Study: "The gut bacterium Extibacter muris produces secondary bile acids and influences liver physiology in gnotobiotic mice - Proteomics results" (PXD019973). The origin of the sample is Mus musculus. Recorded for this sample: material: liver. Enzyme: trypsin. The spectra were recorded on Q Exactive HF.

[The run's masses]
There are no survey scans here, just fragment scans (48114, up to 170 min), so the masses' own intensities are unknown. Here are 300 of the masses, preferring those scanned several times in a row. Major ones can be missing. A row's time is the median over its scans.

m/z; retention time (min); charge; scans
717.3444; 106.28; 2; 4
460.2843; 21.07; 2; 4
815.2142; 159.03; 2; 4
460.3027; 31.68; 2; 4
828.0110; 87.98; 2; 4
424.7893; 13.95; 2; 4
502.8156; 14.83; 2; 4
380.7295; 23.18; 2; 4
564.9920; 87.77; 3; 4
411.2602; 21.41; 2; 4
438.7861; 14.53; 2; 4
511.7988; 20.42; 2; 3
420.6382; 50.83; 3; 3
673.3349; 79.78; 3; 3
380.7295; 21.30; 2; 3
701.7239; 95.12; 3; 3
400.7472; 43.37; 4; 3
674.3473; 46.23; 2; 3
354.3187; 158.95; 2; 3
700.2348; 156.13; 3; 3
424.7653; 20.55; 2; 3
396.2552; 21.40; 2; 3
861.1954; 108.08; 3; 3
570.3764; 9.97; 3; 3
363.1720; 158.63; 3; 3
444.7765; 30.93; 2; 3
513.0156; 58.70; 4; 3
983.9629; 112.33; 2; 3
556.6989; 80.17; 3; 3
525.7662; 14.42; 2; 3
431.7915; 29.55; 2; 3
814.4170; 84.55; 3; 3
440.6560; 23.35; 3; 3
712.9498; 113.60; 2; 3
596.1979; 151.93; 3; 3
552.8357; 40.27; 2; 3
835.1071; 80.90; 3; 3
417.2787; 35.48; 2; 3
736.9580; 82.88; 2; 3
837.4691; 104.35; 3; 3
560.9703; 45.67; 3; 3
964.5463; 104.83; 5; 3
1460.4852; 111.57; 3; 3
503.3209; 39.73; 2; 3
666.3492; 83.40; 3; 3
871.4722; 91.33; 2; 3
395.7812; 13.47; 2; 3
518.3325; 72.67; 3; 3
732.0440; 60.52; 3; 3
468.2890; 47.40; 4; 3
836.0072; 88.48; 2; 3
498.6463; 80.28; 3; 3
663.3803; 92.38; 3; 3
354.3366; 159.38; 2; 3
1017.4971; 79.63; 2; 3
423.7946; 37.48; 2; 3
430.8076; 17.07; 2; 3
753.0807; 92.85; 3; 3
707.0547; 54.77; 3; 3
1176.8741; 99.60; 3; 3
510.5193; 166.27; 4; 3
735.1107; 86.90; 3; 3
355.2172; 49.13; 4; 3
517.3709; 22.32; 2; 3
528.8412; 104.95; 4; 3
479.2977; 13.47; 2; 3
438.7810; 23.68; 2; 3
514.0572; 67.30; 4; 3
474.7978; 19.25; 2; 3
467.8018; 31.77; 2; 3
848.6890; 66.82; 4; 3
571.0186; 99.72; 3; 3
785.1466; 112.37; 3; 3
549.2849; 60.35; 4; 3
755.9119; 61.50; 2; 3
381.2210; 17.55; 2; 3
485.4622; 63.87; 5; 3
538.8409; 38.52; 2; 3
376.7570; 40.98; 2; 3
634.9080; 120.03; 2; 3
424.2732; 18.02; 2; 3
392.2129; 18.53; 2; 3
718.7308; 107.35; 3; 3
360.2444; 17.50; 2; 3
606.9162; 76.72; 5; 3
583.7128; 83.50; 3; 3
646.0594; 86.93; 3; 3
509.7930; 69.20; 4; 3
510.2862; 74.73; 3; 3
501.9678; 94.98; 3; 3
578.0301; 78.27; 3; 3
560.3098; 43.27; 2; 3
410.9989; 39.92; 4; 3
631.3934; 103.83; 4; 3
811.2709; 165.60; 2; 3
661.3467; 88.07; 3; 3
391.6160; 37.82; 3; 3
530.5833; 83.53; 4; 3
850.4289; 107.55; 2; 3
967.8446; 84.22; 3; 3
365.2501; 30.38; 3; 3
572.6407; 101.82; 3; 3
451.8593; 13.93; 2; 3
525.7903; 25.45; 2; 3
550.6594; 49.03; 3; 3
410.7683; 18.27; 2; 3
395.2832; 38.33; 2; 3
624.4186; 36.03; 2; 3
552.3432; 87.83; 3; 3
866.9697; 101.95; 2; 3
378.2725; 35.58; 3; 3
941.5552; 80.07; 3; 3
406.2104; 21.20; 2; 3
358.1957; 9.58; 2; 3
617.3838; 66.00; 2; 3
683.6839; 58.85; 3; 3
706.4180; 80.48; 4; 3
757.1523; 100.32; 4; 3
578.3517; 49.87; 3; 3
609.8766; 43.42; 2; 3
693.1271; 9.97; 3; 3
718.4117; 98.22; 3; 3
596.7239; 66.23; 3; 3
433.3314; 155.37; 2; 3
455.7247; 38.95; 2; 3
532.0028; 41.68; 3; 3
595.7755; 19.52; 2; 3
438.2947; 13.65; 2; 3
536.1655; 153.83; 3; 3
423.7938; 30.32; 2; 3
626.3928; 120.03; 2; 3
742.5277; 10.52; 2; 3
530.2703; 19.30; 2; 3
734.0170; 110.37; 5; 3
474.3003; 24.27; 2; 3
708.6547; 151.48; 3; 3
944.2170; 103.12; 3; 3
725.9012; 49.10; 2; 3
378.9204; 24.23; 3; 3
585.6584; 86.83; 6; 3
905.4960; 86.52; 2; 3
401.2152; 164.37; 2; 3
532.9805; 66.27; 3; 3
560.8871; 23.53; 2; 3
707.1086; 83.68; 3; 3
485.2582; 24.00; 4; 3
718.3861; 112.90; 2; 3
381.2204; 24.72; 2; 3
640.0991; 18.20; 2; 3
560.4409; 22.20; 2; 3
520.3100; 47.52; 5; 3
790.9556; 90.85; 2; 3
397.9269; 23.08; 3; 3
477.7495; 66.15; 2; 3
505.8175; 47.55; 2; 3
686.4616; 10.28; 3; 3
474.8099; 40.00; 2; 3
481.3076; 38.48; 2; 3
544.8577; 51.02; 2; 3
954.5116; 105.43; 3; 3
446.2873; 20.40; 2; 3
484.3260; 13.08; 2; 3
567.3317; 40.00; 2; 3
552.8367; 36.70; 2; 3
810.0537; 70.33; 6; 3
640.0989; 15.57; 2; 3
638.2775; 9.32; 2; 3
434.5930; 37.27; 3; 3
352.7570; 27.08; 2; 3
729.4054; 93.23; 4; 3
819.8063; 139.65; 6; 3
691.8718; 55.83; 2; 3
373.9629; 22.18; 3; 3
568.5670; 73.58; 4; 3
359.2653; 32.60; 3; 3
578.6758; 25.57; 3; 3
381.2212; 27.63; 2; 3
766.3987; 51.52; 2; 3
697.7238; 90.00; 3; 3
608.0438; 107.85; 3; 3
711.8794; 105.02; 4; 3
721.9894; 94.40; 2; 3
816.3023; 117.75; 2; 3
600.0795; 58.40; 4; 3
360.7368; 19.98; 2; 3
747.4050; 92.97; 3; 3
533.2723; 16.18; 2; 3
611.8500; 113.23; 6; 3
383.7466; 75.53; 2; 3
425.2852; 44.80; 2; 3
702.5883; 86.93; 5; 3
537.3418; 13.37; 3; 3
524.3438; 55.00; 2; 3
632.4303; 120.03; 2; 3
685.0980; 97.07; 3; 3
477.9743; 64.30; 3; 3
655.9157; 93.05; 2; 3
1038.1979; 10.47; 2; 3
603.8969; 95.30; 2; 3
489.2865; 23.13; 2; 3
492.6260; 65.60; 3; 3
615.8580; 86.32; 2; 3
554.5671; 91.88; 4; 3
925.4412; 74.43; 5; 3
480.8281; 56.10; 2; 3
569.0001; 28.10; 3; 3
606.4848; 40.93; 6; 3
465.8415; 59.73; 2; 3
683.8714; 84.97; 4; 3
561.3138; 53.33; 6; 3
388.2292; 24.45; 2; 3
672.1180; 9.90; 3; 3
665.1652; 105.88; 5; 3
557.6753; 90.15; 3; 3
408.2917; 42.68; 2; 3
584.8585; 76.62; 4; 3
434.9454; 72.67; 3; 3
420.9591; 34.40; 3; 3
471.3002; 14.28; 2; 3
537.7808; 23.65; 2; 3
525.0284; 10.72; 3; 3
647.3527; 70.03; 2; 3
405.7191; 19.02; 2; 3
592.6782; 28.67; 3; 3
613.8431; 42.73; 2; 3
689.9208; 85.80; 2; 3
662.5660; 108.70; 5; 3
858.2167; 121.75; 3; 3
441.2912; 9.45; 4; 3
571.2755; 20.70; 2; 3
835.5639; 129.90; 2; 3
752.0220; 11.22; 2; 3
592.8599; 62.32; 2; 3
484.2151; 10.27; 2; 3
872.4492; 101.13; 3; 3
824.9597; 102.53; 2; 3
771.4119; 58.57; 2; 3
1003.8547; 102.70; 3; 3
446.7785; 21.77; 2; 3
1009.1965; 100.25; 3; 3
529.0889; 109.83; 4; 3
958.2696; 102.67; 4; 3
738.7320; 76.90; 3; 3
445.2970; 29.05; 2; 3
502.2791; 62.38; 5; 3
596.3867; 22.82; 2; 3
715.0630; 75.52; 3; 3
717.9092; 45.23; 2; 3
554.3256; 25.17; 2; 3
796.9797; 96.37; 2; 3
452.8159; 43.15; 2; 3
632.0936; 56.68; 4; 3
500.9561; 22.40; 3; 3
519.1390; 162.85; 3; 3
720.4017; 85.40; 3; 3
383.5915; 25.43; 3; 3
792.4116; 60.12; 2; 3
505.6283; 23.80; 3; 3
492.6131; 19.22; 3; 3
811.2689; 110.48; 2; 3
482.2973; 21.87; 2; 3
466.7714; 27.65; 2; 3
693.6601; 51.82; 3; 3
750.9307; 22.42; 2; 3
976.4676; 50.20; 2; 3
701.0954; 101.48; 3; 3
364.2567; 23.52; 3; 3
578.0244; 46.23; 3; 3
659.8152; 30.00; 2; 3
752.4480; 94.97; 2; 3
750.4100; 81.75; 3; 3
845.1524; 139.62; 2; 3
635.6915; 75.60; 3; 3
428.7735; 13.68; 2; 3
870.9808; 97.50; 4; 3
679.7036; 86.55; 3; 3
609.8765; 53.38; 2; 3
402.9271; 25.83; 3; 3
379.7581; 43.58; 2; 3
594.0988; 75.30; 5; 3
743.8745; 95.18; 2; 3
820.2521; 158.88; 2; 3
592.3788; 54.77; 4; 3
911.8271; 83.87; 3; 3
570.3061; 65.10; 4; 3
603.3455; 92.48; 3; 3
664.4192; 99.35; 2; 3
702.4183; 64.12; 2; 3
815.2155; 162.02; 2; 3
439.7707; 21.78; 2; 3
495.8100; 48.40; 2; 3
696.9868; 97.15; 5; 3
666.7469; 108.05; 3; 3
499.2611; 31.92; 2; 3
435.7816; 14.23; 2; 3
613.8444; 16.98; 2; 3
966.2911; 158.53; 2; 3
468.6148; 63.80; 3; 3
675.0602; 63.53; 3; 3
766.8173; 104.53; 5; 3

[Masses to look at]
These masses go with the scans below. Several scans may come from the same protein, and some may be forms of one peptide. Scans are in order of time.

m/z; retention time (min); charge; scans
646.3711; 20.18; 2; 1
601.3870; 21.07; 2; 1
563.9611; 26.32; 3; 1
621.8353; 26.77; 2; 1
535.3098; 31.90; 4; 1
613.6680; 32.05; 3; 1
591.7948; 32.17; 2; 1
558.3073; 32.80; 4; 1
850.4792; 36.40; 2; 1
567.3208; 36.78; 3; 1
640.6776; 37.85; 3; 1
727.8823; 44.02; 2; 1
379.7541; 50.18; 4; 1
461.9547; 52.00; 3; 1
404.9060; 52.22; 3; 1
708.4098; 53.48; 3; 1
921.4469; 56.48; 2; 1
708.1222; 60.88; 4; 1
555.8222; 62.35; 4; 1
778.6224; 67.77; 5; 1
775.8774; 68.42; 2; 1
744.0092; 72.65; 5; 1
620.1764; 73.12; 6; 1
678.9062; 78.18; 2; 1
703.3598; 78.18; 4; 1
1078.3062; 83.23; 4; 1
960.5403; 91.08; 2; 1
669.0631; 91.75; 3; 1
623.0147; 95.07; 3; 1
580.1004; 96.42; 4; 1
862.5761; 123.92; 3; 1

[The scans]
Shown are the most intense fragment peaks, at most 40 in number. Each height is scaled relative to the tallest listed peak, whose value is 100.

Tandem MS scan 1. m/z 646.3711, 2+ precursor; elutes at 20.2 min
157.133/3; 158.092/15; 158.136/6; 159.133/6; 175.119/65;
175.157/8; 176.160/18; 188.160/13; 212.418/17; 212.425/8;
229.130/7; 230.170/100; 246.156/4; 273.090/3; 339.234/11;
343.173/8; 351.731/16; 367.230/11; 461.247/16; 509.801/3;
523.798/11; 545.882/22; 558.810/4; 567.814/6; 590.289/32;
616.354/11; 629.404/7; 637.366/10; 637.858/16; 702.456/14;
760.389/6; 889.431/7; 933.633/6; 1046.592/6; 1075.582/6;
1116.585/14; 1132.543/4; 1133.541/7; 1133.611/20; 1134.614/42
Assigned peaks: 175.119 y1, 246.156 y2, 461.247 y4, 590.289 y5, 702.456 b2, 1046.592 b5, 523.798 b5^2+, 158.092 y1-NH3, 229.130 y2-NH3, 343.173 y3-NH3, 637.366 prec-H2O^2+, 637.858 prec-NH3^2+, 230.170 tag ion
ID: [TMT6plex]-K[TMT6plex]DETNAR
P(correct): 95%
Source protein: Transcription elongation factor A protein 1 (Tcea1, P10711)

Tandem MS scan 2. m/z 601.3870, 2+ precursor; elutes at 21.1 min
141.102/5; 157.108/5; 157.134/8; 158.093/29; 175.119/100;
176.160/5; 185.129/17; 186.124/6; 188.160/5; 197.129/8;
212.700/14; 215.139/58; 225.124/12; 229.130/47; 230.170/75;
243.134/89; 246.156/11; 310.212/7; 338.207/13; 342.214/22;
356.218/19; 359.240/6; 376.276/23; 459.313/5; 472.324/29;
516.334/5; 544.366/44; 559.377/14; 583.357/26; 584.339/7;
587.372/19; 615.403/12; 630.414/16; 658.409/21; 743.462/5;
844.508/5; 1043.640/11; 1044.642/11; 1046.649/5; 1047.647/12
Assigned peaks: 376.276 y1, 544.366 y3, 615.403 y4, 743.462 y6, 844.508 y7, 459.313 b2, 516.334 b3, 587.372 b4, 658.409 b5, 559.377 a4, 630.414 a5, 230.170 tag ion
ID: K[TMT6plex]TGAAPAK[TMT6plex]
P(correct): 80%
Runners-up: another sequence or form (prob. 20%)
Source protein: Dihydrolipoyllysine-residue succinyltransferase component of 2-oxoglutarate dehydrogenase complex, mitochondrial (Dlst, Q9D2G2), if the peptide is right

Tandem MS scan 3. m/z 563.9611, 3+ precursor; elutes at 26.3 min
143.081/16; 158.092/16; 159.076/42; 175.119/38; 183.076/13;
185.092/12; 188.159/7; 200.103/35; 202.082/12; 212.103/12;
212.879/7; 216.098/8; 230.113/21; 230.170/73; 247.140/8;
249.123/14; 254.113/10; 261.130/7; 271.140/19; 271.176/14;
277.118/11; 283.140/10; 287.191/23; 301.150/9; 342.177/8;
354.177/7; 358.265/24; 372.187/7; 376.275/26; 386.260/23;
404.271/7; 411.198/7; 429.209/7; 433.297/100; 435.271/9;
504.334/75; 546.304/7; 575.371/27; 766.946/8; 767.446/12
Assigned peaks: 376.275 y1, 433.297 y2, 504.334 y3, 575.371 y4, 159.076 b2, 230.113 b3, 429.209 b5, 358.265 y1-H2O, 212.103 b3-H2O, 411.198 b5-H2O, 143.081 internal AA, 200.103 internal AQ, 202.082 internal NS, 216.098 internal TN, 271.140 internal AAQ, 283.140 internal AQT-H2O, 301.150 internal AQT, 342.177 internal AAQA, 372.187 internal AAQT, 230.170 tag ion
ID: SAAQAAAQTNSNAAGK[TMT6plex]
P(correct): 90%
Source protein: SERPINE1 mRNA-binding protein 1 (Serbp1, Q9CY58)

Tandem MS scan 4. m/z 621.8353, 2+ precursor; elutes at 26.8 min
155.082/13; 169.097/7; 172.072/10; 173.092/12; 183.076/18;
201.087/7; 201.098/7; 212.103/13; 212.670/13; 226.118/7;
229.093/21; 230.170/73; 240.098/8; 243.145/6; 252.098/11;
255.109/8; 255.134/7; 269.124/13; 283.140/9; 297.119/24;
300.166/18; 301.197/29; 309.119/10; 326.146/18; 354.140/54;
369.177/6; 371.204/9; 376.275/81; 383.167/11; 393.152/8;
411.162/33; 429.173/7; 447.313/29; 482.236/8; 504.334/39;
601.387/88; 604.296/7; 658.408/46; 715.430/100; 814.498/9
Assigned peaks: 376.275 y1, 447.313 y2, 504.334 y3, 601.387 y4, 658.408 y5, 715.430 y6, 814.498 y7, 201.087 b2, 429.173 b6, 183.076 b2-H2O, 240.098 b3-H2O, 297.119 b4-H2O, 354.140 b5-H2O, 411.162 b6-H2O, 173.092 a2, 155.082 internal GP, 172.072 internal GGG, 212.103 internal GGP, 226.118 internal PGA, 229.093 internal GGGG, 269.124 internal GGPG, 283.140 internal GPGA, 230.170 tag ion
ID: EAGGGGVGGPGAK[TMT6plex]
P(correct): 99%
Source protein: SERPINE1 mRNA-binding protein 1 (Serbp1, Q9CY58)

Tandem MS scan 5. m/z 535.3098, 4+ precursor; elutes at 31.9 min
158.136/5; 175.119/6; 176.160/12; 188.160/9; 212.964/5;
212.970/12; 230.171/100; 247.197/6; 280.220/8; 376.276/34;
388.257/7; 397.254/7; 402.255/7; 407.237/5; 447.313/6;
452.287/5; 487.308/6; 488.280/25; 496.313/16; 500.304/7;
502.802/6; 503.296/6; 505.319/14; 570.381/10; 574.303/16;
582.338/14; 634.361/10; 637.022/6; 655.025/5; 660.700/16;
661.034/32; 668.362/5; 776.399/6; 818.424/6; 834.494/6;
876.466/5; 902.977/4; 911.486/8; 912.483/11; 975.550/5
Assigned peaks: 376.276 y1, 505.319 y2, 634.361 y3, 496.313 y4^2+, 582.338 y6^2+, 668.362 y8^2+, 776.399 y10^2+, 402.255 b3^2+, 975.550 b5, 488.280 b5^2+, 574.303 b7^2+, 487.308 y2-H2O, 230.171 tag ion
ID: [TMT6plex]-K[TMT6plex]SEGDGDK[TMT6plex]EEK[TMT6plex]
P(correct): 99%
Source protein: Serrate RNA effector molecule homolog (Srrt, Q99MR6)

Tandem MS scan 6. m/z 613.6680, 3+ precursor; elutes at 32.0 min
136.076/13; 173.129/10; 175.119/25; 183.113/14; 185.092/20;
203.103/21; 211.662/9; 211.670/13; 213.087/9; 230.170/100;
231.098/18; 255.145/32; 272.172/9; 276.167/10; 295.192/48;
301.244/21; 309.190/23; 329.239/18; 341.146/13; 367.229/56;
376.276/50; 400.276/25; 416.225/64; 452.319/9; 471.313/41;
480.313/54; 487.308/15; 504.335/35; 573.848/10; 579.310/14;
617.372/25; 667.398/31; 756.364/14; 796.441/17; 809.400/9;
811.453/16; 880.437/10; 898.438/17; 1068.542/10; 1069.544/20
Assigned peaks: 175.119 y1, 276.167 y2, 579.310 y5, 809.400 y7, 880.437 y8, 367.229 b1, 480.313 b2, 617.372 b3, 309.190 b3^2+, 452.319 a2, 230.170 tag ion
ID: [TMT6plex]-HIHITQATETTTTR
P(correct): 99%
Source protein: Clathrin interactor 1 (Clint1, Q99KN9)
Probable second peptide in the scan: [TMT6plex]-VAAPQDGSPR/2 at m/z 613.84, with 272.172 y2, 400.276 b2, 416.225 y4, 471.313 b3, 756.364 y7, 811.453 b6, 898.438 y9

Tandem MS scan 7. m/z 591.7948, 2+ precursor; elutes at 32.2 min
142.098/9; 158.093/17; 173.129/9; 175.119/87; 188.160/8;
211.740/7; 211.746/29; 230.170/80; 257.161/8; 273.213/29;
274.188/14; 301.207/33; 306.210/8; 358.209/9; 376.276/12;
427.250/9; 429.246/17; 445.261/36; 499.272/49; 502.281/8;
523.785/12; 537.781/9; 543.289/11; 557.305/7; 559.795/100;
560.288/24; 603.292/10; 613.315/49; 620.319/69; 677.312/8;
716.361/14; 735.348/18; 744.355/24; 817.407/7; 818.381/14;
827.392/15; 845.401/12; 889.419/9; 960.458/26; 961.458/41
Assigned peaks: 175.119 y1, 274.188 y2, 620.319 y5, 735.348 y6, 301.207 b1, 677.312 b4, 158.093 y1-NH3, 257.161 y2-NH3, 358.209 y3-NH3, 603.292 y5-NH3, 818.381 y7-CH4SO, 499.272 b3-CH4SO, 613.315 b4-CH4SO, 744.355 b5-CH4SO, 845.401 b6-CH4SO, 273.213 a1, 559.795 prec-CH4SO^2+, 230.170 tag ion
ID: [TMT6plex]-AM[Oxidation]DNMTVR
P(correct): 99%
Source protein: Adrenodoxin, mitochondrial (Fdx1, P46656)

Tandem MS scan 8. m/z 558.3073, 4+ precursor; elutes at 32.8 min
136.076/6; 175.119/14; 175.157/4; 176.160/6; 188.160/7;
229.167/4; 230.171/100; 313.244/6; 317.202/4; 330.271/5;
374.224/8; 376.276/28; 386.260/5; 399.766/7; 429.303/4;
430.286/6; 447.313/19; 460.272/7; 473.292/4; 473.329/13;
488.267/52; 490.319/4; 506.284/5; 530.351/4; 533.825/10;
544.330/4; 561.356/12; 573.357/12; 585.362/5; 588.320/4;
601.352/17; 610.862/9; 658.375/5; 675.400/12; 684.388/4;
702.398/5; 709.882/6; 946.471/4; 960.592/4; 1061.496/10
Assigned peaks: 376.276 y1, 447.313 y2, 561.356 y3, 675.400 y4, 585.362 y6^2+, 317.202 b1, 374.224 b2, 488.267 b3, 601.352 b4, 702.398 b5, 946.471 b7, 1061.496 b8, 709.882 b9^2+, 429.303 y2-H2O, 430.286 y2-NH3, 544.330 y3-NH3, 658.375 y4-NH3, 684.388 b5-H2O, 460.272 a3, 573.357 a4, 473.292 internal DK[TMT6plex], 588.320 internal DDK[TMT6plex], 230.171 tag ion
ID: [TMT6plex]-SGNLTEDDK[TMT6plex]HNNAK[TMT6plex]
P(correct): 99%
Source protein: Plastin-3 (Pls3, Q99K51)

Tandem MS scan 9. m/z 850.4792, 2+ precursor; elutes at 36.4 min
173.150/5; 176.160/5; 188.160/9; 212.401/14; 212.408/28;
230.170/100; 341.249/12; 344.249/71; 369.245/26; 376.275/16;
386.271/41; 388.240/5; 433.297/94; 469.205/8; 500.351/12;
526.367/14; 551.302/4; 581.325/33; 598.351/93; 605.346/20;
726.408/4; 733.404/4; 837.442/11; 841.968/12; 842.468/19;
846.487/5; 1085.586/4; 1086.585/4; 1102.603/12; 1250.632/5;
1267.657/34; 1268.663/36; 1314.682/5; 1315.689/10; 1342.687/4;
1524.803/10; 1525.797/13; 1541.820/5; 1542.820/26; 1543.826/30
Assigned peaks: 376.275 y1, 433.297 y2, 605.346 y4, 733.404 y5, 846.487 y6, 1102.603 y8, 1314.682 y10, 386.271 b1, 598.351 b3, 726.408 b4, 1267.657 b9, 1085.586 y8-NH3, 581.325 b3-NH3, 837.442 b5-NH3, 1250.632 b9-NH3, 841.968 prec-NH3^2+, 469.205 internal PDQQ, 230.170 tag ion, 842.468 prec-NH3^2+ iso1, 1086.585 y8-NH3 iso1, 1268.663 b9 iso1
ID: [TMT6plex]-RPDQQLQGDGK[TMT6plex]
P(correct): 99%
Source protein: SERPINE1 mRNA-binding protein 1 (Serbp1, Q9CY58)

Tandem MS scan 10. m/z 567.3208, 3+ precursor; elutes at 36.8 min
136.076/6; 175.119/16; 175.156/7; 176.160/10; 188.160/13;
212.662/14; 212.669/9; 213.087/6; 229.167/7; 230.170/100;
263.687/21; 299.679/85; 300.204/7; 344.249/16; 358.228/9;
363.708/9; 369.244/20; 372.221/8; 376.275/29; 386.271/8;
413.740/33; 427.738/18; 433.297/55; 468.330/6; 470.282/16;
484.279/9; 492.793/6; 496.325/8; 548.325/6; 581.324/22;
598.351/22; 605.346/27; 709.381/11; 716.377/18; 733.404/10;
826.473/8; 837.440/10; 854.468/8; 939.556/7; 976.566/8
The same neutral mass as scan 9, at another charge and at about the same time. The peaks in common include scan 9's b1, b3, y1, y2, y4 and y5.
Assigned peaks: 376.275 y1, 433.297 y2, 548.325 y3, 605.346 y4, 733.404 y5, 386.271 b1, 598.351 b3, 299.679 b3^2+, 363.708 b4^2+, 854.468 b5, 427.738 b5^2+, 484.279 b6^2+, 716.377 y5-NH3, 581.324 b3-NH3, 709.381 b4-NH3, 837.440 b5-NH3, 826.473 a5, 213.087 internal PD, 230.170 tag ion
ID: [TMT6plex]-RPDQQLQGDGK[TMT6plex]
P(correct): 99%
Source protein: SERPINE1 mRNA-binding protein 1 (Serbp1, Q9CY58)

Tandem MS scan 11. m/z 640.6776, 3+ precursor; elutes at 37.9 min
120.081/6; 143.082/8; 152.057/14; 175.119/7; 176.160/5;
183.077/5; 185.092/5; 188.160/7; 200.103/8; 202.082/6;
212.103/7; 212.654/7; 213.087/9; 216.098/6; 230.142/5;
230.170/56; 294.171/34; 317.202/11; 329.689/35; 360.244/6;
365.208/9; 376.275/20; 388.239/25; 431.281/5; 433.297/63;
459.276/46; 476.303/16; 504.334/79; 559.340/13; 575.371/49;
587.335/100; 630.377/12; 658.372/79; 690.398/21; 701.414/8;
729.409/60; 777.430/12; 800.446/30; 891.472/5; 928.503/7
Relative to scan 3, this peptide measures about 230.15 Da heavier. Recurring here: that scan's y1, y2, y3 and y4.
Assigned peaks: 376.275 y1, 433.297 y2, 504.334 y3, 575.371 y4, 690.398 y5, 777.430 y6, 891.472 y7, 317.202 b1, 388.239 b2, 459.276 b3, 587.335 b4, 658.372 b5, 729.409 b6, 800.446 b7, 928.503 b8, 360.244 a2, 431.281 a3, 559.340 a4, 630.377 a5, 701.414 a6, 143.082 internal AA, 200.103 internal AQ, 202.082 internal NS, 216.098 internal TN, 230.170 tag ion
ID: [TMT6plex]-SAAQAAAQTNSN[Deamidated]AAGK[TMT6plex]
P(correct): 99%
Source protein: SERPINE1 mRNA-binding protein 1 (Serbp1, Q9CY58)

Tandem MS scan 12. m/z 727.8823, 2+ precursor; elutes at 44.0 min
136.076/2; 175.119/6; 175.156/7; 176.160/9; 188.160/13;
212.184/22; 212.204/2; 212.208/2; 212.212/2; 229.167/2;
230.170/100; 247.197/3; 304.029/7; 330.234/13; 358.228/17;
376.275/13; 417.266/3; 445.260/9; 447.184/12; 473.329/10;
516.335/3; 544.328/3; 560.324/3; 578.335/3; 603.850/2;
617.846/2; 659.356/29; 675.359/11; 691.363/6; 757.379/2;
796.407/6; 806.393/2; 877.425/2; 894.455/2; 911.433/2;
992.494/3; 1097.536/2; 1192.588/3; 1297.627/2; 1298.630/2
Assigned peaks: 578.335 y3, 796.407 y5, 911.433 y6, 1097.536 y8, 358.228 b1, 445.260 b2, 544.328 b3, 659.356 b4, 877.425 b6, 617.846 b7^2+, 675.359 b8^2+, 560.324 y3-H2O, 992.494 y7-H2O, 330.234 a1, 417.266 a2, 516.335 a3, 691.363 internal DMSK[TMT6plex], 230.170 tag ion
ID: [TMT6plex]-QSVDMSK[TMT6plex]N[Deamidated]S
P(correct): 99%
Source protein: Adrenodoxin, mitochondrial (Fdx1, P46656)

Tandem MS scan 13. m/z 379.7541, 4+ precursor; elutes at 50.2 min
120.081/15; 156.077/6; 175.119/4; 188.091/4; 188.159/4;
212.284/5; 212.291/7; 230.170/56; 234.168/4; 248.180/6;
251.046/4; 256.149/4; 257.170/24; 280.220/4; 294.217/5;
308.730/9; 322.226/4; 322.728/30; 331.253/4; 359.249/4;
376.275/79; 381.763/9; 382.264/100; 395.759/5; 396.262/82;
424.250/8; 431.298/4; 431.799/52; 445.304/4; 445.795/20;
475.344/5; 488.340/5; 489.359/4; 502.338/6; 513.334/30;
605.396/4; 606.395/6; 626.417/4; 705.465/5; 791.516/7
Assigned peaks: 376.275 y1, 513.334 y2, 257.170 y2^2+, 626.417 y3, 294.217 b1^2+, 322.728 b2^2+, 791.516 b3, 396.262 b3^2+, 445.795 b4^2+, 502.338 b5^2+, 359.249 y1-NH3, 120.081 F immonium, 230.170 tag ion
ID: [TMT6plex]-K[TMT6plex]GFVLHK[TMT6plex]
P(correct): 99%
Source protein: SERPINE1 mRNA-binding protein 1 (Serbp1, Q9CY58)

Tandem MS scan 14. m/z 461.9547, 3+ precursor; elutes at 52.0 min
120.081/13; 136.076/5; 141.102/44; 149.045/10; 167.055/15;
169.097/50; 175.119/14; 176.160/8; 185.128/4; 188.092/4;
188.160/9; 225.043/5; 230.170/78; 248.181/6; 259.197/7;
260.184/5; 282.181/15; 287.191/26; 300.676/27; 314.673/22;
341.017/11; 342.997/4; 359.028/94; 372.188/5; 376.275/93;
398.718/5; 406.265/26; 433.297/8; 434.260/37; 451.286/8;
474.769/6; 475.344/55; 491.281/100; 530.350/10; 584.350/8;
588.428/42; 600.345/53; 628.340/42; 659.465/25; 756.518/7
Assigned peaks: 376.275 y1, 475.344 y2, 588.428 y3, 659.465 y4, 756.518 y5, 287.191 b1, 434.260 b2, 491.281 b3, 628.340 b4, 314.673 b4^2+, 398.718 b6^2+, 259.197 a1, 406.265 a2, 600.345 a4, 141.102 internal PA-CO, 169.097 internal PA, 185.128 internal AL, 282.181 internal PAL, 120.081 F immonium, 230.170 tag ion
ID: [TMT6plex]-GFGHPALVK[TMT6plex]
P(correct): 99%
Source protein: Kynurenine--oxoglutarate transaminase 3 (Kyat3, Q71RI9)

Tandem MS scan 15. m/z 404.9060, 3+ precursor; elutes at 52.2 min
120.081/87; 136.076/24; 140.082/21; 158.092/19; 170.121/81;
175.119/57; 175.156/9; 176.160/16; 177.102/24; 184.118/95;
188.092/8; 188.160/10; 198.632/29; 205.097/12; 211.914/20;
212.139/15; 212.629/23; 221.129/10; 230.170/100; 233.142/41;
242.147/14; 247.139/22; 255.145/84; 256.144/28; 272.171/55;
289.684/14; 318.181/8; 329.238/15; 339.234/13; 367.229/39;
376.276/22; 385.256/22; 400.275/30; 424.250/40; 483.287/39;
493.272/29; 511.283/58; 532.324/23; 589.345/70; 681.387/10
Assigned peaks: 175.119 y1, 272.171 y2, 385.256 y3, 532.324 y4, 589.345 y5, 367.229 b1, 184.118 b1^2+, 424.250 b2, 212.629 b2^2+, 511.283 b3, 256.144 b3^2+, 681.387 b5, 158.092 y1-NH3, 255.145 y2-NH3, 493.272 b3-H2O, 247.139 b3-H2O^2+, 339.234 a1, 483.287 a3, 177.102 internal GF-CO, 205.097 internal GF, 318.181 internal LGF, 120.081 F immonium, 230.170 tag ion
ID: [TMT6plex]-HGSLGFLPR
P(correct): 99%
Source protein: Large ribosomal subunit protein uL3 (Rpl3, P27659)

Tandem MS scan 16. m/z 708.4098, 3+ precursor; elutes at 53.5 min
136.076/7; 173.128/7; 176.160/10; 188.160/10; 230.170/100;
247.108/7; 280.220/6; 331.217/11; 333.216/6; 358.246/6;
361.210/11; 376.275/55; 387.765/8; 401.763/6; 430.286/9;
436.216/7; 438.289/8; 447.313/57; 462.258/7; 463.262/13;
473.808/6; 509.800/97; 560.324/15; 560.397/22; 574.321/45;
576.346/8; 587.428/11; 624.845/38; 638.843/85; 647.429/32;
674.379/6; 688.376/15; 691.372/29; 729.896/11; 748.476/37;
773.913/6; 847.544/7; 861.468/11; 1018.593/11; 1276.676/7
Assigned peaks: 376.275 y1, 447.313 y2, 560.397 y3, 647.429 y4, 748.476 y5, 847.544 y6, 587.428 b1, 358.246 b2^2+, 401.763 b3^2+, 1018.593 b5, 509.800 b5^2+, 574.321 b6^2+, 1276.676 b7, 638.843 b7^2+, 688.376 b8^2+, 430.286 y2-NH3, 729.896 b9-H2O^2+, 230.170 tag ion
ID: [TMT6plex]-K[TMT6plex]QSTDEEVTSLAK[TMT6plex]
P(correct): 99%
Source protein: Transcription elongation factor A protein 1 (Tcea1, P10711)

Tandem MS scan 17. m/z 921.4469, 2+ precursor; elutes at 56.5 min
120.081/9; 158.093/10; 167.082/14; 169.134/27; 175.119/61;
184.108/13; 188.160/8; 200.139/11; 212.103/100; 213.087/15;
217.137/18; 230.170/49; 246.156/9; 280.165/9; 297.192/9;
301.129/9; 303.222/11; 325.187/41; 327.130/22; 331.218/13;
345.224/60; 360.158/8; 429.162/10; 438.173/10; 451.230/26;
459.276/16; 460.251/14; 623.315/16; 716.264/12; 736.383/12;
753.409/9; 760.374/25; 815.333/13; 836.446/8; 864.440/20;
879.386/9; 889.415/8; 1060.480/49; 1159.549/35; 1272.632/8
Assigned peaks: 175.119 y1, 451.230 y3, 879.386 y7, 331.218 b1, 459.276 b2, 736.383 b4, 864.440 b5, 158.093 y1-NH3, 303.222 a1, 836.446 a5, 325.187 internal QVP, 429.162 internal PSED, 120.081 F immonium, 230.170 tag ion
ID: [TMT6plex]-TQYNQVPSEDFER
P(correct): 99%
Source protein: Coxsackievirus and adenovirus receptor homolog (Cxadr, P97792)

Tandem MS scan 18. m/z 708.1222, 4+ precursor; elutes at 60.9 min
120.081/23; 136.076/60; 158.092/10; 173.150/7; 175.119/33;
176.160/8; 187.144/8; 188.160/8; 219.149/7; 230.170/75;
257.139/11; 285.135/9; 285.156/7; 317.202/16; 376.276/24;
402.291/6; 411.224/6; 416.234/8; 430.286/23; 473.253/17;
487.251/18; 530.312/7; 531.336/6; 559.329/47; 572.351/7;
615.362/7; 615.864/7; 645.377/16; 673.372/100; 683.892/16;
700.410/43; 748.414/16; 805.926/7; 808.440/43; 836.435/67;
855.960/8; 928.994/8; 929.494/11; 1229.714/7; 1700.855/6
Assigned peaks: 175.119 y1, 572.351 y5, 700.410 y6, 1229.714 y9, 615.362 y9^2+, 683.892 y10^2+, 748.414 y11^2+, 805.926 y12^2+, 928.994 y14^2+, 317.202 b1, 430.286 b2, 559.329 b3, 673.372 b4, 836.435 b5, 487.251 b6^2+, 158.092 y1-NH3, 402.291 a2, 531.336 a3, 645.377 a4, 808.440 a5, 257.139 internal HF-CO, 285.135 internal HF, 285.156 internal GIN, 530.312 internal GK[TMT6plex]D, 120.081 F immonium, 136.076 Y immonium, 230.170 tag ion, 615.864 y9^2+ iso1, 929.494 y14^2+ iso1
ID: [TMT6plex]-SLENYHFVDEHGK[TMT6plex]DQGINIR
P(correct): 99%
Source protein: Clathrin interactor 1 (Clint1, Q99KN9)

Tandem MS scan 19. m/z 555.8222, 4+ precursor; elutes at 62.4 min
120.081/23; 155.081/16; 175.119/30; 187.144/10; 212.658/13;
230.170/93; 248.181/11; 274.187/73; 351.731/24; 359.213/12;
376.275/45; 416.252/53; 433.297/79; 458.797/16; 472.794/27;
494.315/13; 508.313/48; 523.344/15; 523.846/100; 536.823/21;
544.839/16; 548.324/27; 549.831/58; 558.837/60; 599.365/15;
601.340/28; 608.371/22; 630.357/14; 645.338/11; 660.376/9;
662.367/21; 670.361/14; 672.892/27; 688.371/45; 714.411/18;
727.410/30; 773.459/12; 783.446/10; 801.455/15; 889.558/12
Assigned peaks: 376.275 y1, 433.297 y2, 548.324 y3, 662.367 y4, 351.731 b2^2+, 416.252 b3^2+, 472.794 b4^2+, 508.313 b5^2+, 558.837 b6^2+, 608.371 b7^2+, 672.892 b8^2+, 645.338 y4-NH3, 549.831 b6-H2O^2+, 599.365 b7-H2O^2+, 714.411 b9-H2O^2+, 230.170 tag ion
ID: [TMT6plex]-K[TMT6plex]DEIATVETINN[Deamidated]GK[TMT6plex]
P(correct): 90%
Source protein: 4-trimethylaminobutyraldehyde dehydrogenase (Aldh9a1, Q9JLJ2)

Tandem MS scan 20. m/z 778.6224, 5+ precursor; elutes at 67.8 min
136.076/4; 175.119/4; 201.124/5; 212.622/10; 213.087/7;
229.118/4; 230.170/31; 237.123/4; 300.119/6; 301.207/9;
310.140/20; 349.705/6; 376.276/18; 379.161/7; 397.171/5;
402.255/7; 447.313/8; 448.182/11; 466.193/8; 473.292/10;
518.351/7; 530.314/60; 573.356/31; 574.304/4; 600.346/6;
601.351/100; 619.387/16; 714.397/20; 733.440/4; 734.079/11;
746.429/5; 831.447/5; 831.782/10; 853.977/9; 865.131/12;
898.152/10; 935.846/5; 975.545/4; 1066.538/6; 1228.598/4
Assigned peaks: 376.276 y1, 447.313 y2, 518.351 y3, 733.440 y5, 619.387 y7^2+, 853.977 y11^2+, 975.545 y13^2+, 734.079 y15^3+, 831.447 y17^3+, 865.131 y18^3+, 898.152 y19^3+, 935.846 y20^3+, 301.207 b1, 402.255 b2, 473.292 b3, 530.314 b4, 601.351 b5, 1066.538 b10-H2O, 573.356 a5, 201.124 internal SL, 213.087 internal PD, 300.119 internal PDS, 310.140 internal PPD, 397.171 internal PPDS, 136.076 Y immonium, 230.170 tag ion, 831.782 y17^3+ iso1
ID: [TMT6plex]-ATAGAPPDSSLVTYELHSRPEQDK[TMT6plex]FSQAAK[TMT6plex]
P(correct): 99%
Source protein: Dynactin subunit 2 (Dctn2, Q99KJ8)

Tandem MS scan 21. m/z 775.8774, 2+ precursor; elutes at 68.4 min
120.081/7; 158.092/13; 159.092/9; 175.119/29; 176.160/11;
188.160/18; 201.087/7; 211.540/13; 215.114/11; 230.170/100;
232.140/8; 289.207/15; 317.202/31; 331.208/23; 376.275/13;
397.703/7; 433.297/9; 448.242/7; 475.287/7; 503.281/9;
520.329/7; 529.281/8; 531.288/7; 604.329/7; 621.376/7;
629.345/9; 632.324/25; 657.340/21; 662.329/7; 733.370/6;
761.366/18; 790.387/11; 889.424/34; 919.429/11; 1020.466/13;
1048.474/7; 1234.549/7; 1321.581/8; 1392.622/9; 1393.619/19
Assigned peaks: 175.119 y1, 232.140 y2, 331.208 y3, 531.288 y5, 662.329 y6, 790.387 y7, 919.429 y8, 1048.474 y9, 1234.549 y10, 317.202 b1, 503.281 b2, 632.324 b3, 761.366 b4, 889.424 b5, 1020.466 b6, 158.092 y1-NH3, 215.114 y2-NH3, 289.207 a1, 475.287 a2, 604.329 a3, 733.370 a4, 201.087 internal AE, 159.092 W immonium, 230.170 tag ion
ID: [TMT6plex]-SWEEQMAEVGR
P(correct): 99%
Source protein: Transcription factor A, mitochondrial (Tfam, P40630)

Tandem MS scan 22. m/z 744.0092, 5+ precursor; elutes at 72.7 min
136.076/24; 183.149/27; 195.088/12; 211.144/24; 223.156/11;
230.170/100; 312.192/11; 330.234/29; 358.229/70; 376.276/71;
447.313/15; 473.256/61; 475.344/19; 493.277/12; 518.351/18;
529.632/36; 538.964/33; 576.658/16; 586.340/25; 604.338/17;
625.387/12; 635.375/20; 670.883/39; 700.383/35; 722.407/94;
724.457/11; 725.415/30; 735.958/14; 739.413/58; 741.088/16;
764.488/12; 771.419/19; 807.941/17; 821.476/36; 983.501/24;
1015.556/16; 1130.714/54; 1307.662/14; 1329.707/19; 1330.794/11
Assigned peaks: 376.276 y1, 475.344 y2, 635.375 y3, 722.407 y4, 821.476 y5, 1015.556 y7, 1307.662 y9, 358.229 b2, 473.256 b3, 586.340 b4, 700.383 b5, 771.419 b6, 983.501 b8, 670.883 b9^2+, 739.413 b10^2+, 493.277 b10^3+, 807.941 b11^2+, 538.964 b11^3+, 576.658 b12^3+, 330.234 a2, 183.149 internal PL-CO, 195.088 internal GH, 211.144 internal PL, 312.192 internal ITP, 136.076 Y immonium, 230.170 tag ion
ID: [TMT6plex]-GADINAPDK[TMT6plex]HHITPLLSAVYEGHVSC[Carbamidomethyl]VK[TMT6plex]
P(correct): 99%
Source protein: Myotrophin (Mtpn, P62774)

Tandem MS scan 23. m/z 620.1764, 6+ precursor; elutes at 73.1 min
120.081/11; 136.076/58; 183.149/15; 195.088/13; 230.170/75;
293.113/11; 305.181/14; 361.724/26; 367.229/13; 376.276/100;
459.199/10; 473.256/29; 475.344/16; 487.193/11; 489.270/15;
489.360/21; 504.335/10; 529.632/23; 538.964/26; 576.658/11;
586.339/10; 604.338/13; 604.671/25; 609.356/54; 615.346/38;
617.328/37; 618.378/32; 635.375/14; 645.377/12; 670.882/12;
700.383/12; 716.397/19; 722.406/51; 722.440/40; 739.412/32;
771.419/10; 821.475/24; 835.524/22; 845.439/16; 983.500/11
Same neutral mass as scan 22, in a different charge state and at about the same time. The peaks in common include scan 22's b10^2+, b11^3+, b12^3+, y1, y2, y3, y4 and y5.
Assigned peaks: 376.276 y1, 475.344 y2, 635.375 y3, 722.406 y4, 821.475 y5, 473.256 b3, 586.339 b4, 700.383 b5, 771.419 b6, 983.500 b8, 670.882 b9^2+, 739.412 b10^2+, 538.964 b11^3+, 576.658 b12^3+, 195.088 internal GH, 293.113 internal YE, 487.193 internal YEGH, 136.076 Y immonium, 230.170 tag ion
ID: [TMT6plex]-GADINAPDK[TMT6plex]HHITPLLSAVYEGHVSC[Carbamidomethyl]VK[TMT6plex]
P(correct): 99%
Source protein: Myotrophin (Mtpn, P62774)

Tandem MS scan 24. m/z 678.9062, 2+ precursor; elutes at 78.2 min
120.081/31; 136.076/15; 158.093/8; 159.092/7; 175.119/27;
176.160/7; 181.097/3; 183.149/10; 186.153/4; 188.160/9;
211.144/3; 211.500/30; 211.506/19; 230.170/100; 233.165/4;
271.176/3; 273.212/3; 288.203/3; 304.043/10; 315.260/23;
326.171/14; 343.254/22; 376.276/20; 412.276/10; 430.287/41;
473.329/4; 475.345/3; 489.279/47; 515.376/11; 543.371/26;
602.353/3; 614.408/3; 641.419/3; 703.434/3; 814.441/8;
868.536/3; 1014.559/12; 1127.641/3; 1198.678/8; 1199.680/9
Assigned peaks: 175.119 y1, 288.203 y2, 489.279 y4, 814.441 y7, 1014.559 y9, 343.254 b1, 430.287 b2, 543.371 b3, 868.536 b6, 158.093 y1-NH3, 271.176 y2-NH3, 412.276 b2-H2O, 315.260 a1, 515.376 a3, 183.149 internal IP-CO, 211.144 internal IP, 326.171 internal PLD, 230.170 tag ion
ID: [TMT6plex]-ISIPLDSNLR
P(correct): 99%
Source protein: Solute carrier family 22 member 27 (Slc22a27, Q76M72) (or a close relative)

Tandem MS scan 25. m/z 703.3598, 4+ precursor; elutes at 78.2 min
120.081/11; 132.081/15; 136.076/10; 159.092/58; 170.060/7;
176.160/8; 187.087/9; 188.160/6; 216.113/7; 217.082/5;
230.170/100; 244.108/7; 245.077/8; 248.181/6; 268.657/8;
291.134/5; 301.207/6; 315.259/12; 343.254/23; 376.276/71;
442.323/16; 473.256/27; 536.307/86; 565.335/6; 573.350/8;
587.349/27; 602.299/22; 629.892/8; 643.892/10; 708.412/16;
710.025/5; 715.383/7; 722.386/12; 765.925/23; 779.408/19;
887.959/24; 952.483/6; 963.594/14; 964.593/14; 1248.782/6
Assigned peaks: 376.276 y1, 536.307 y2, 268.657 y2^2+, 722.386 y3, 779.408 y4, 301.207 b1, 473.256 b3, 602.299 b4, 715.383 b5, 587.349 b7^2+, 643.892 b8^2+, 708.412 b9^2+, 765.925 b10^2+, 887.959 b12^2+, 952.483 b13^2+, 216.113 internal GW-CO, 217.082 internal DE-CO, 244.108 internal GW, 245.077 internal DE, 159.092 W immonium, 230.170 tag ion
ID: [TMT6plex]-AGDELTK[TMT6plex]IEDEDEQGWC[Carbamidomethyl]K[TMT6plex]
P(correct): 99%
Source protein: Protein kinase C and casein kinase substrate in neurons protein 2 (Pacsin2, Q9WVE8)

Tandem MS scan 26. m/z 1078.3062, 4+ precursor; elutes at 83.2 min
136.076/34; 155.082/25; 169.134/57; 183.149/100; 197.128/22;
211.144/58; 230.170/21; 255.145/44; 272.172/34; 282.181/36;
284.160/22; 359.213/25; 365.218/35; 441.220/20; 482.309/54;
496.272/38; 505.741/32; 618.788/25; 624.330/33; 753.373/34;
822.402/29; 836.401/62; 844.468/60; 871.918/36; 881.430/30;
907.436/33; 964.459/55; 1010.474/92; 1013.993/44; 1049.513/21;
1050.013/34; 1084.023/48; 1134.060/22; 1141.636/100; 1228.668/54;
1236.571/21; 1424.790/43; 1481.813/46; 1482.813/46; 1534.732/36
Assigned peaks: 272.172 y2, 482.309 y4, 844.468 y7, 1141.636 y10, 1228.668 y11, 1424.790 y13, 1481.813 y14, 359.213 b1, 496.272 b2, 624.330 b3, 753.373 b4, 881.430 b5, 441.220 b5^2+, 1010.474 b6, 505.741 b6^2+, 1236.571 b8, 618.788 b8^2+, 1534.732 b12, 836.401 b13^2+, 871.918 b14^2+, 907.436 b15^2+, 964.459 b16^2+, 1013.993 b17^2+, 1049.513 b18^2+, 255.145 y2-NH3, 1084.023 b19-H2O^2+, 155.082 internal GP, 169.134 internal VP-CO, 183.149 internal PI-CO, 197.128 internal VP, 211.144 internal PI, 282.181 internal PIA, 284.160 internal SVP, 136.076 Y immonium, 230.170 tag ion, 1050.013 b18^2+ iso1, 1482.813 y14 iso1
ID: [TMT6plex]-EHQEQEPELGGAHAANVASVPIATYGPVSPTVSFQPLPR
P(correct): 99%
Source protein: Mitochondrial antiviral-signaling protein (Mavs, Q8VCF0)

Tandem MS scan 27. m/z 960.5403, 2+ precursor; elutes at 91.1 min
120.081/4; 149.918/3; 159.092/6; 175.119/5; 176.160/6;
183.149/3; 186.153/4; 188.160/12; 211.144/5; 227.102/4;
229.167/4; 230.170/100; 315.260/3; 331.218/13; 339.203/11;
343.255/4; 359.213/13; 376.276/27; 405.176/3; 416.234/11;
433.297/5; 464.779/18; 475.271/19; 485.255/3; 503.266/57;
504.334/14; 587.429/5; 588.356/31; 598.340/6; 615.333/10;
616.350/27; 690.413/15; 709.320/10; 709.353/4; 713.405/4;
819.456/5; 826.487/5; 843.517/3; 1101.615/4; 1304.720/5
Assigned peaks: 376.276 y1, 504.334 y2, 690.413 y3, 819.456 y4, 1304.720 y8, 359.213 b1, 416.234 b2, 503.266 b3, 616.350 b4, 713.405 b5, 826.487 b6, 1101.615 b8, 485.255 b3-H2O, 598.340 b4-H2O, 331.218 a1, 475.271 a3, 588.356 a4, 183.149 internal LP-CO, 211.144 internal LP, 339.203 internal PLQ, 405.176 internal QFE, 120.081 F immonium, 159.092 W immonium, 230.170 tag ion
ID: [TMT6plex]-EGSLPLQFEWQK[TMT6plex]
P(correct): 90%
Source protein: Coxsackievirus and adenovirus receptor homolog (Cxadr, P97792)

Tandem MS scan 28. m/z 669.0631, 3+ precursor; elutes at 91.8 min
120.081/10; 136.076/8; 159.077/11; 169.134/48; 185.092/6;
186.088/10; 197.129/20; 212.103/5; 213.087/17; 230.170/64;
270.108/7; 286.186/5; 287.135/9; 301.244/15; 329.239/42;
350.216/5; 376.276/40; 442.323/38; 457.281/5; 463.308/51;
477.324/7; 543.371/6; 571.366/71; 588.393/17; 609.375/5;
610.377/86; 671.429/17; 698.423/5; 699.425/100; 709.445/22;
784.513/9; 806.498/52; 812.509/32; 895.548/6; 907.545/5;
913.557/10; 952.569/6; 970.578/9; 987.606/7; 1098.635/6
Assigned peaks: 376.276 y1, 463.308 y2, 610.377 y3, 709.445 y4, 806.498 y5, 907.545 y6, 329.239 b1, 442.323 b2, 571.366 b3, 699.425 b4, 812.509 b5, 913.557 b6, 970.578 b7, 1098.635 b8, 895.548 b6-H2O, 952.569 b7-H2O, 301.244 a1, 543.371 a3, 671.429 a4, 784.513 a5, 159.077 internal TG, 169.134 internal PV-CO, 186.088 internal GQ, 197.129 internal PV, 287.135 internal TGQ, 120.081 F immonium, 230.170 tag ion
ID: [TMT6plex]-VLEQLTGQTPVFSK[TMT6plex]
P(correct): 99%
Source protein: Large ribosomal subunit protein uL5 (Rpl11, Q9CXW4)

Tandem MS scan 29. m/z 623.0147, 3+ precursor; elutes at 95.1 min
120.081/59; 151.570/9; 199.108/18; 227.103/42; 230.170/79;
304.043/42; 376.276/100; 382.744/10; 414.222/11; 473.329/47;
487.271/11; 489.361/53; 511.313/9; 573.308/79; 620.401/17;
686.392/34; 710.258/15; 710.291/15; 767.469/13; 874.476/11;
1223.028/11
Assigned peaks: 376.276 y1, 489.361 y2, 620.401 y3, 767.469 y4, 573.308 b3, 686.392 b4, 874.476 b6, 199.108 internal PE-CO, 227.103 internal PE, 120.081 F immonium, 230.170 tag ion
ID: [TMT6plex]-DIDITSPEFMIK[TMT6plex]
P(correct): 99%
Source protein: AHNAK nucleoprotein (Ahnak, E9Q616)

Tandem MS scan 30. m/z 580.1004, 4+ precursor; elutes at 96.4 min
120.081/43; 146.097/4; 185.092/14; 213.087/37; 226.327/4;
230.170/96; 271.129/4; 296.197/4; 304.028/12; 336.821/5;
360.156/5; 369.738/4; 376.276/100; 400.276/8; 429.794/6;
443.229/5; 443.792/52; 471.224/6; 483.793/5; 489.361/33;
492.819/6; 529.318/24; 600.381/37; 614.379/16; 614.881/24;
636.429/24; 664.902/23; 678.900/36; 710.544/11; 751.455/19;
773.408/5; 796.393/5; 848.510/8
Assigned peaks: 376.276 y1, 489.361 y2, 636.429 y3, 751.455 y4, 848.510 y5, 400.276 b2, 529.318 b3, 443.792 b4^2+, 614.379 b7^2+, 678.900 b8^2+, 185.092 internal PD-CO, 213.087 internal PD, 360.156 internal PDF, 471.224 internal PPFE, 120.081 F immonium, 230.170 tag ion, 614.881 b7^2+ iso1
ID: [TMT6plex]-GIEK[TMT6plex]PPFELPDFIK[TMT6plex]
P(correct): 99%
Source protein: Splicing factor 3B subunit 2 (Sf3b2, Q3UJB0)

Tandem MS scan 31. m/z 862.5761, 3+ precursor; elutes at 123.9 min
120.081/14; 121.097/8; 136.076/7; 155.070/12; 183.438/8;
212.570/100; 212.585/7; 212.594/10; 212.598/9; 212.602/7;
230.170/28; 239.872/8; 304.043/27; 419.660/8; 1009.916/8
Assigned peaks: none
ID: unknown

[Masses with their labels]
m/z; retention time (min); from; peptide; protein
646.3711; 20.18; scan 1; [TMT6plex]-K[TMT6plex]DETNAR; Tcea1
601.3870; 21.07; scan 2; K[TMT6plex]TGAAPAK[TMT6plex] (uncertain); Dlst, if the peptide is right
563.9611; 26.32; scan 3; SAAQAAAQTNSNAAGK[TMT6plex]; Serbp1
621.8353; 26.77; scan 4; EAGGGGVGGPGAK[TMT6plex]; Serbp1
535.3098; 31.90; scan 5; [TMT6plex]-K[TMT6plex]SEGDGDK[TMT6plex]EEK[TMT6plex]; Srrt
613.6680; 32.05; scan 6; [TMT6plex]-HIHITQATETTTTR; Clint1
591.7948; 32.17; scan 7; [TMT6plex]-AM[Oxidation]DNMTVR; Fdx1
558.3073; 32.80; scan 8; [TMT6plex]-SGNLTEDDK[TMT6plex]HNNAK[TMT6plex]; Pls3
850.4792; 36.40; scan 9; [TMT6plex]-RPDQQLQGDGK[TMT6plex]; Serbp1
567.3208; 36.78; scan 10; [TMT6plex]-RPDQQLQGDGK[TMT6plex]; Serbp1
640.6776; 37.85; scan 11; [TMT6plex]-SAAQAAAQTNSN[Deamidated]AAGK[TMT6plex]; Serbp1
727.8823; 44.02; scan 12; [TMT6plex]-QSVDMSK[TMT6plex]N[Deamidated]S; Fdx1
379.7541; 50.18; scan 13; [TMT6plex]-K[TMT6plex]GFVLHK[TMT6plex]; Serbp1
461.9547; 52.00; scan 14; [TMT6plex]-GFGHPALVK[TMT6plex]; Kyat3
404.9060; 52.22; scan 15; [TMT6plex]-HGSLGFLPR; Rpl3
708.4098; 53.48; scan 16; [TMT6plex]-K[TMT6plex]QSTDEEVTSLAK[TMT6plex]; Tcea1
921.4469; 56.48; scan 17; [TMT6plex]-TQYNQVPSEDFER; Cxadr
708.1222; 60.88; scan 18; [TMT6plex]-SLENYHFVDEHGK[TMT6plex]DQGINIR; Clint1
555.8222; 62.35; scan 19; [TMT6plex]-K[TMT6plex]DEIATVETINN[Deamidated]GK[TMT6plex]; Aldh9a1
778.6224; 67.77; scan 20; [TMT6plex]-ATAGAPPDSSLVTYELHSRPEQDK[TMT6plex]FSQAAK[TMT6plex]; Dctn2
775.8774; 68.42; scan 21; [TMT6plex]-SWEEQMAEVGR; Tfam
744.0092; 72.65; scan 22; [TMT6plex]-GADINAPDK[TMT6plex]HHITPLLSAVYEGHVSC[Carbamidomethyl]VK[TMT6plex]; Mtpn
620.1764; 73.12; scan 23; [TMT6plex]-GADINAPDK[TMT6plex]HHITPLLSAVYEGHVSC[Carbamidomethyl]VK[TMT6plex]; Mtpn
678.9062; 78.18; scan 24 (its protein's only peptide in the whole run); [TMT6plex]-ISIPLDSNLR; Slc22a27 (or a close relative) (rests on one peptide)
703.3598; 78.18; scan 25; [TMT6plex]-AGDELTK[TMT6plex]IEDEDEQGWC[Carbamidomethyl]K[TMT6plex]; Pacsin2
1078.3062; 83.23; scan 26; [TMT6plex]-EHQEQEPELGGAHAANVASVPIATYGPVSPTVSFQPLPR; Mavs
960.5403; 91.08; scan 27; [TMT6plex]-EGSLPLQFEWQK[TMT6plex]; Cxadr
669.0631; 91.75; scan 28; [TMT6plex]-VLEQLTGQTPVFSK[TMT6plex]; Rpl11
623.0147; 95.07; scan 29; [TMT6plex]-DIDITSPEFMIK[TMT6plex]; Ahnak
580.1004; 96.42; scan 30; [TMT6plex]-GIEK[TMT6plex]PPFELPDFIK[TMT6plex]; Sf3b2
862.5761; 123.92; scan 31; no label; -

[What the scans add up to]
- Scans 1 and 16: 2 peptides of Transcription elongation factor A protein 1 (Tcea1, P10711). These scans cover residues 55-67 and 117-123 of its 301 residues.
- Scans 3, 4, 9, 10, 11 and 13: 4 peptides of SERPINE1 mRNA-binding protein 1 (Serbp1, Q9CY58). These scans cover residues 40-68, 112-122 and 320-326 of its 407 residues.
- Scans 6 and 18: 2 peptides of Clathrin interactor 1 (Clint1, Q99KN9). These scans cover residues 118-137 and 269-282 of its 631 residues.
- Scans 7 and 12: 2 peptides of Adrenodoxin, mitochondrial (Fdx1, P46656). These scans cover residues 163-170 and 180-188 of its 188 residues.
- Scans 17 and 27: 2 peptides of Coxsackievirus and adenovirus receptor homolog (Cxadr, P97792). These scans cover residues 166-177 and 316-328 of its 365 residues.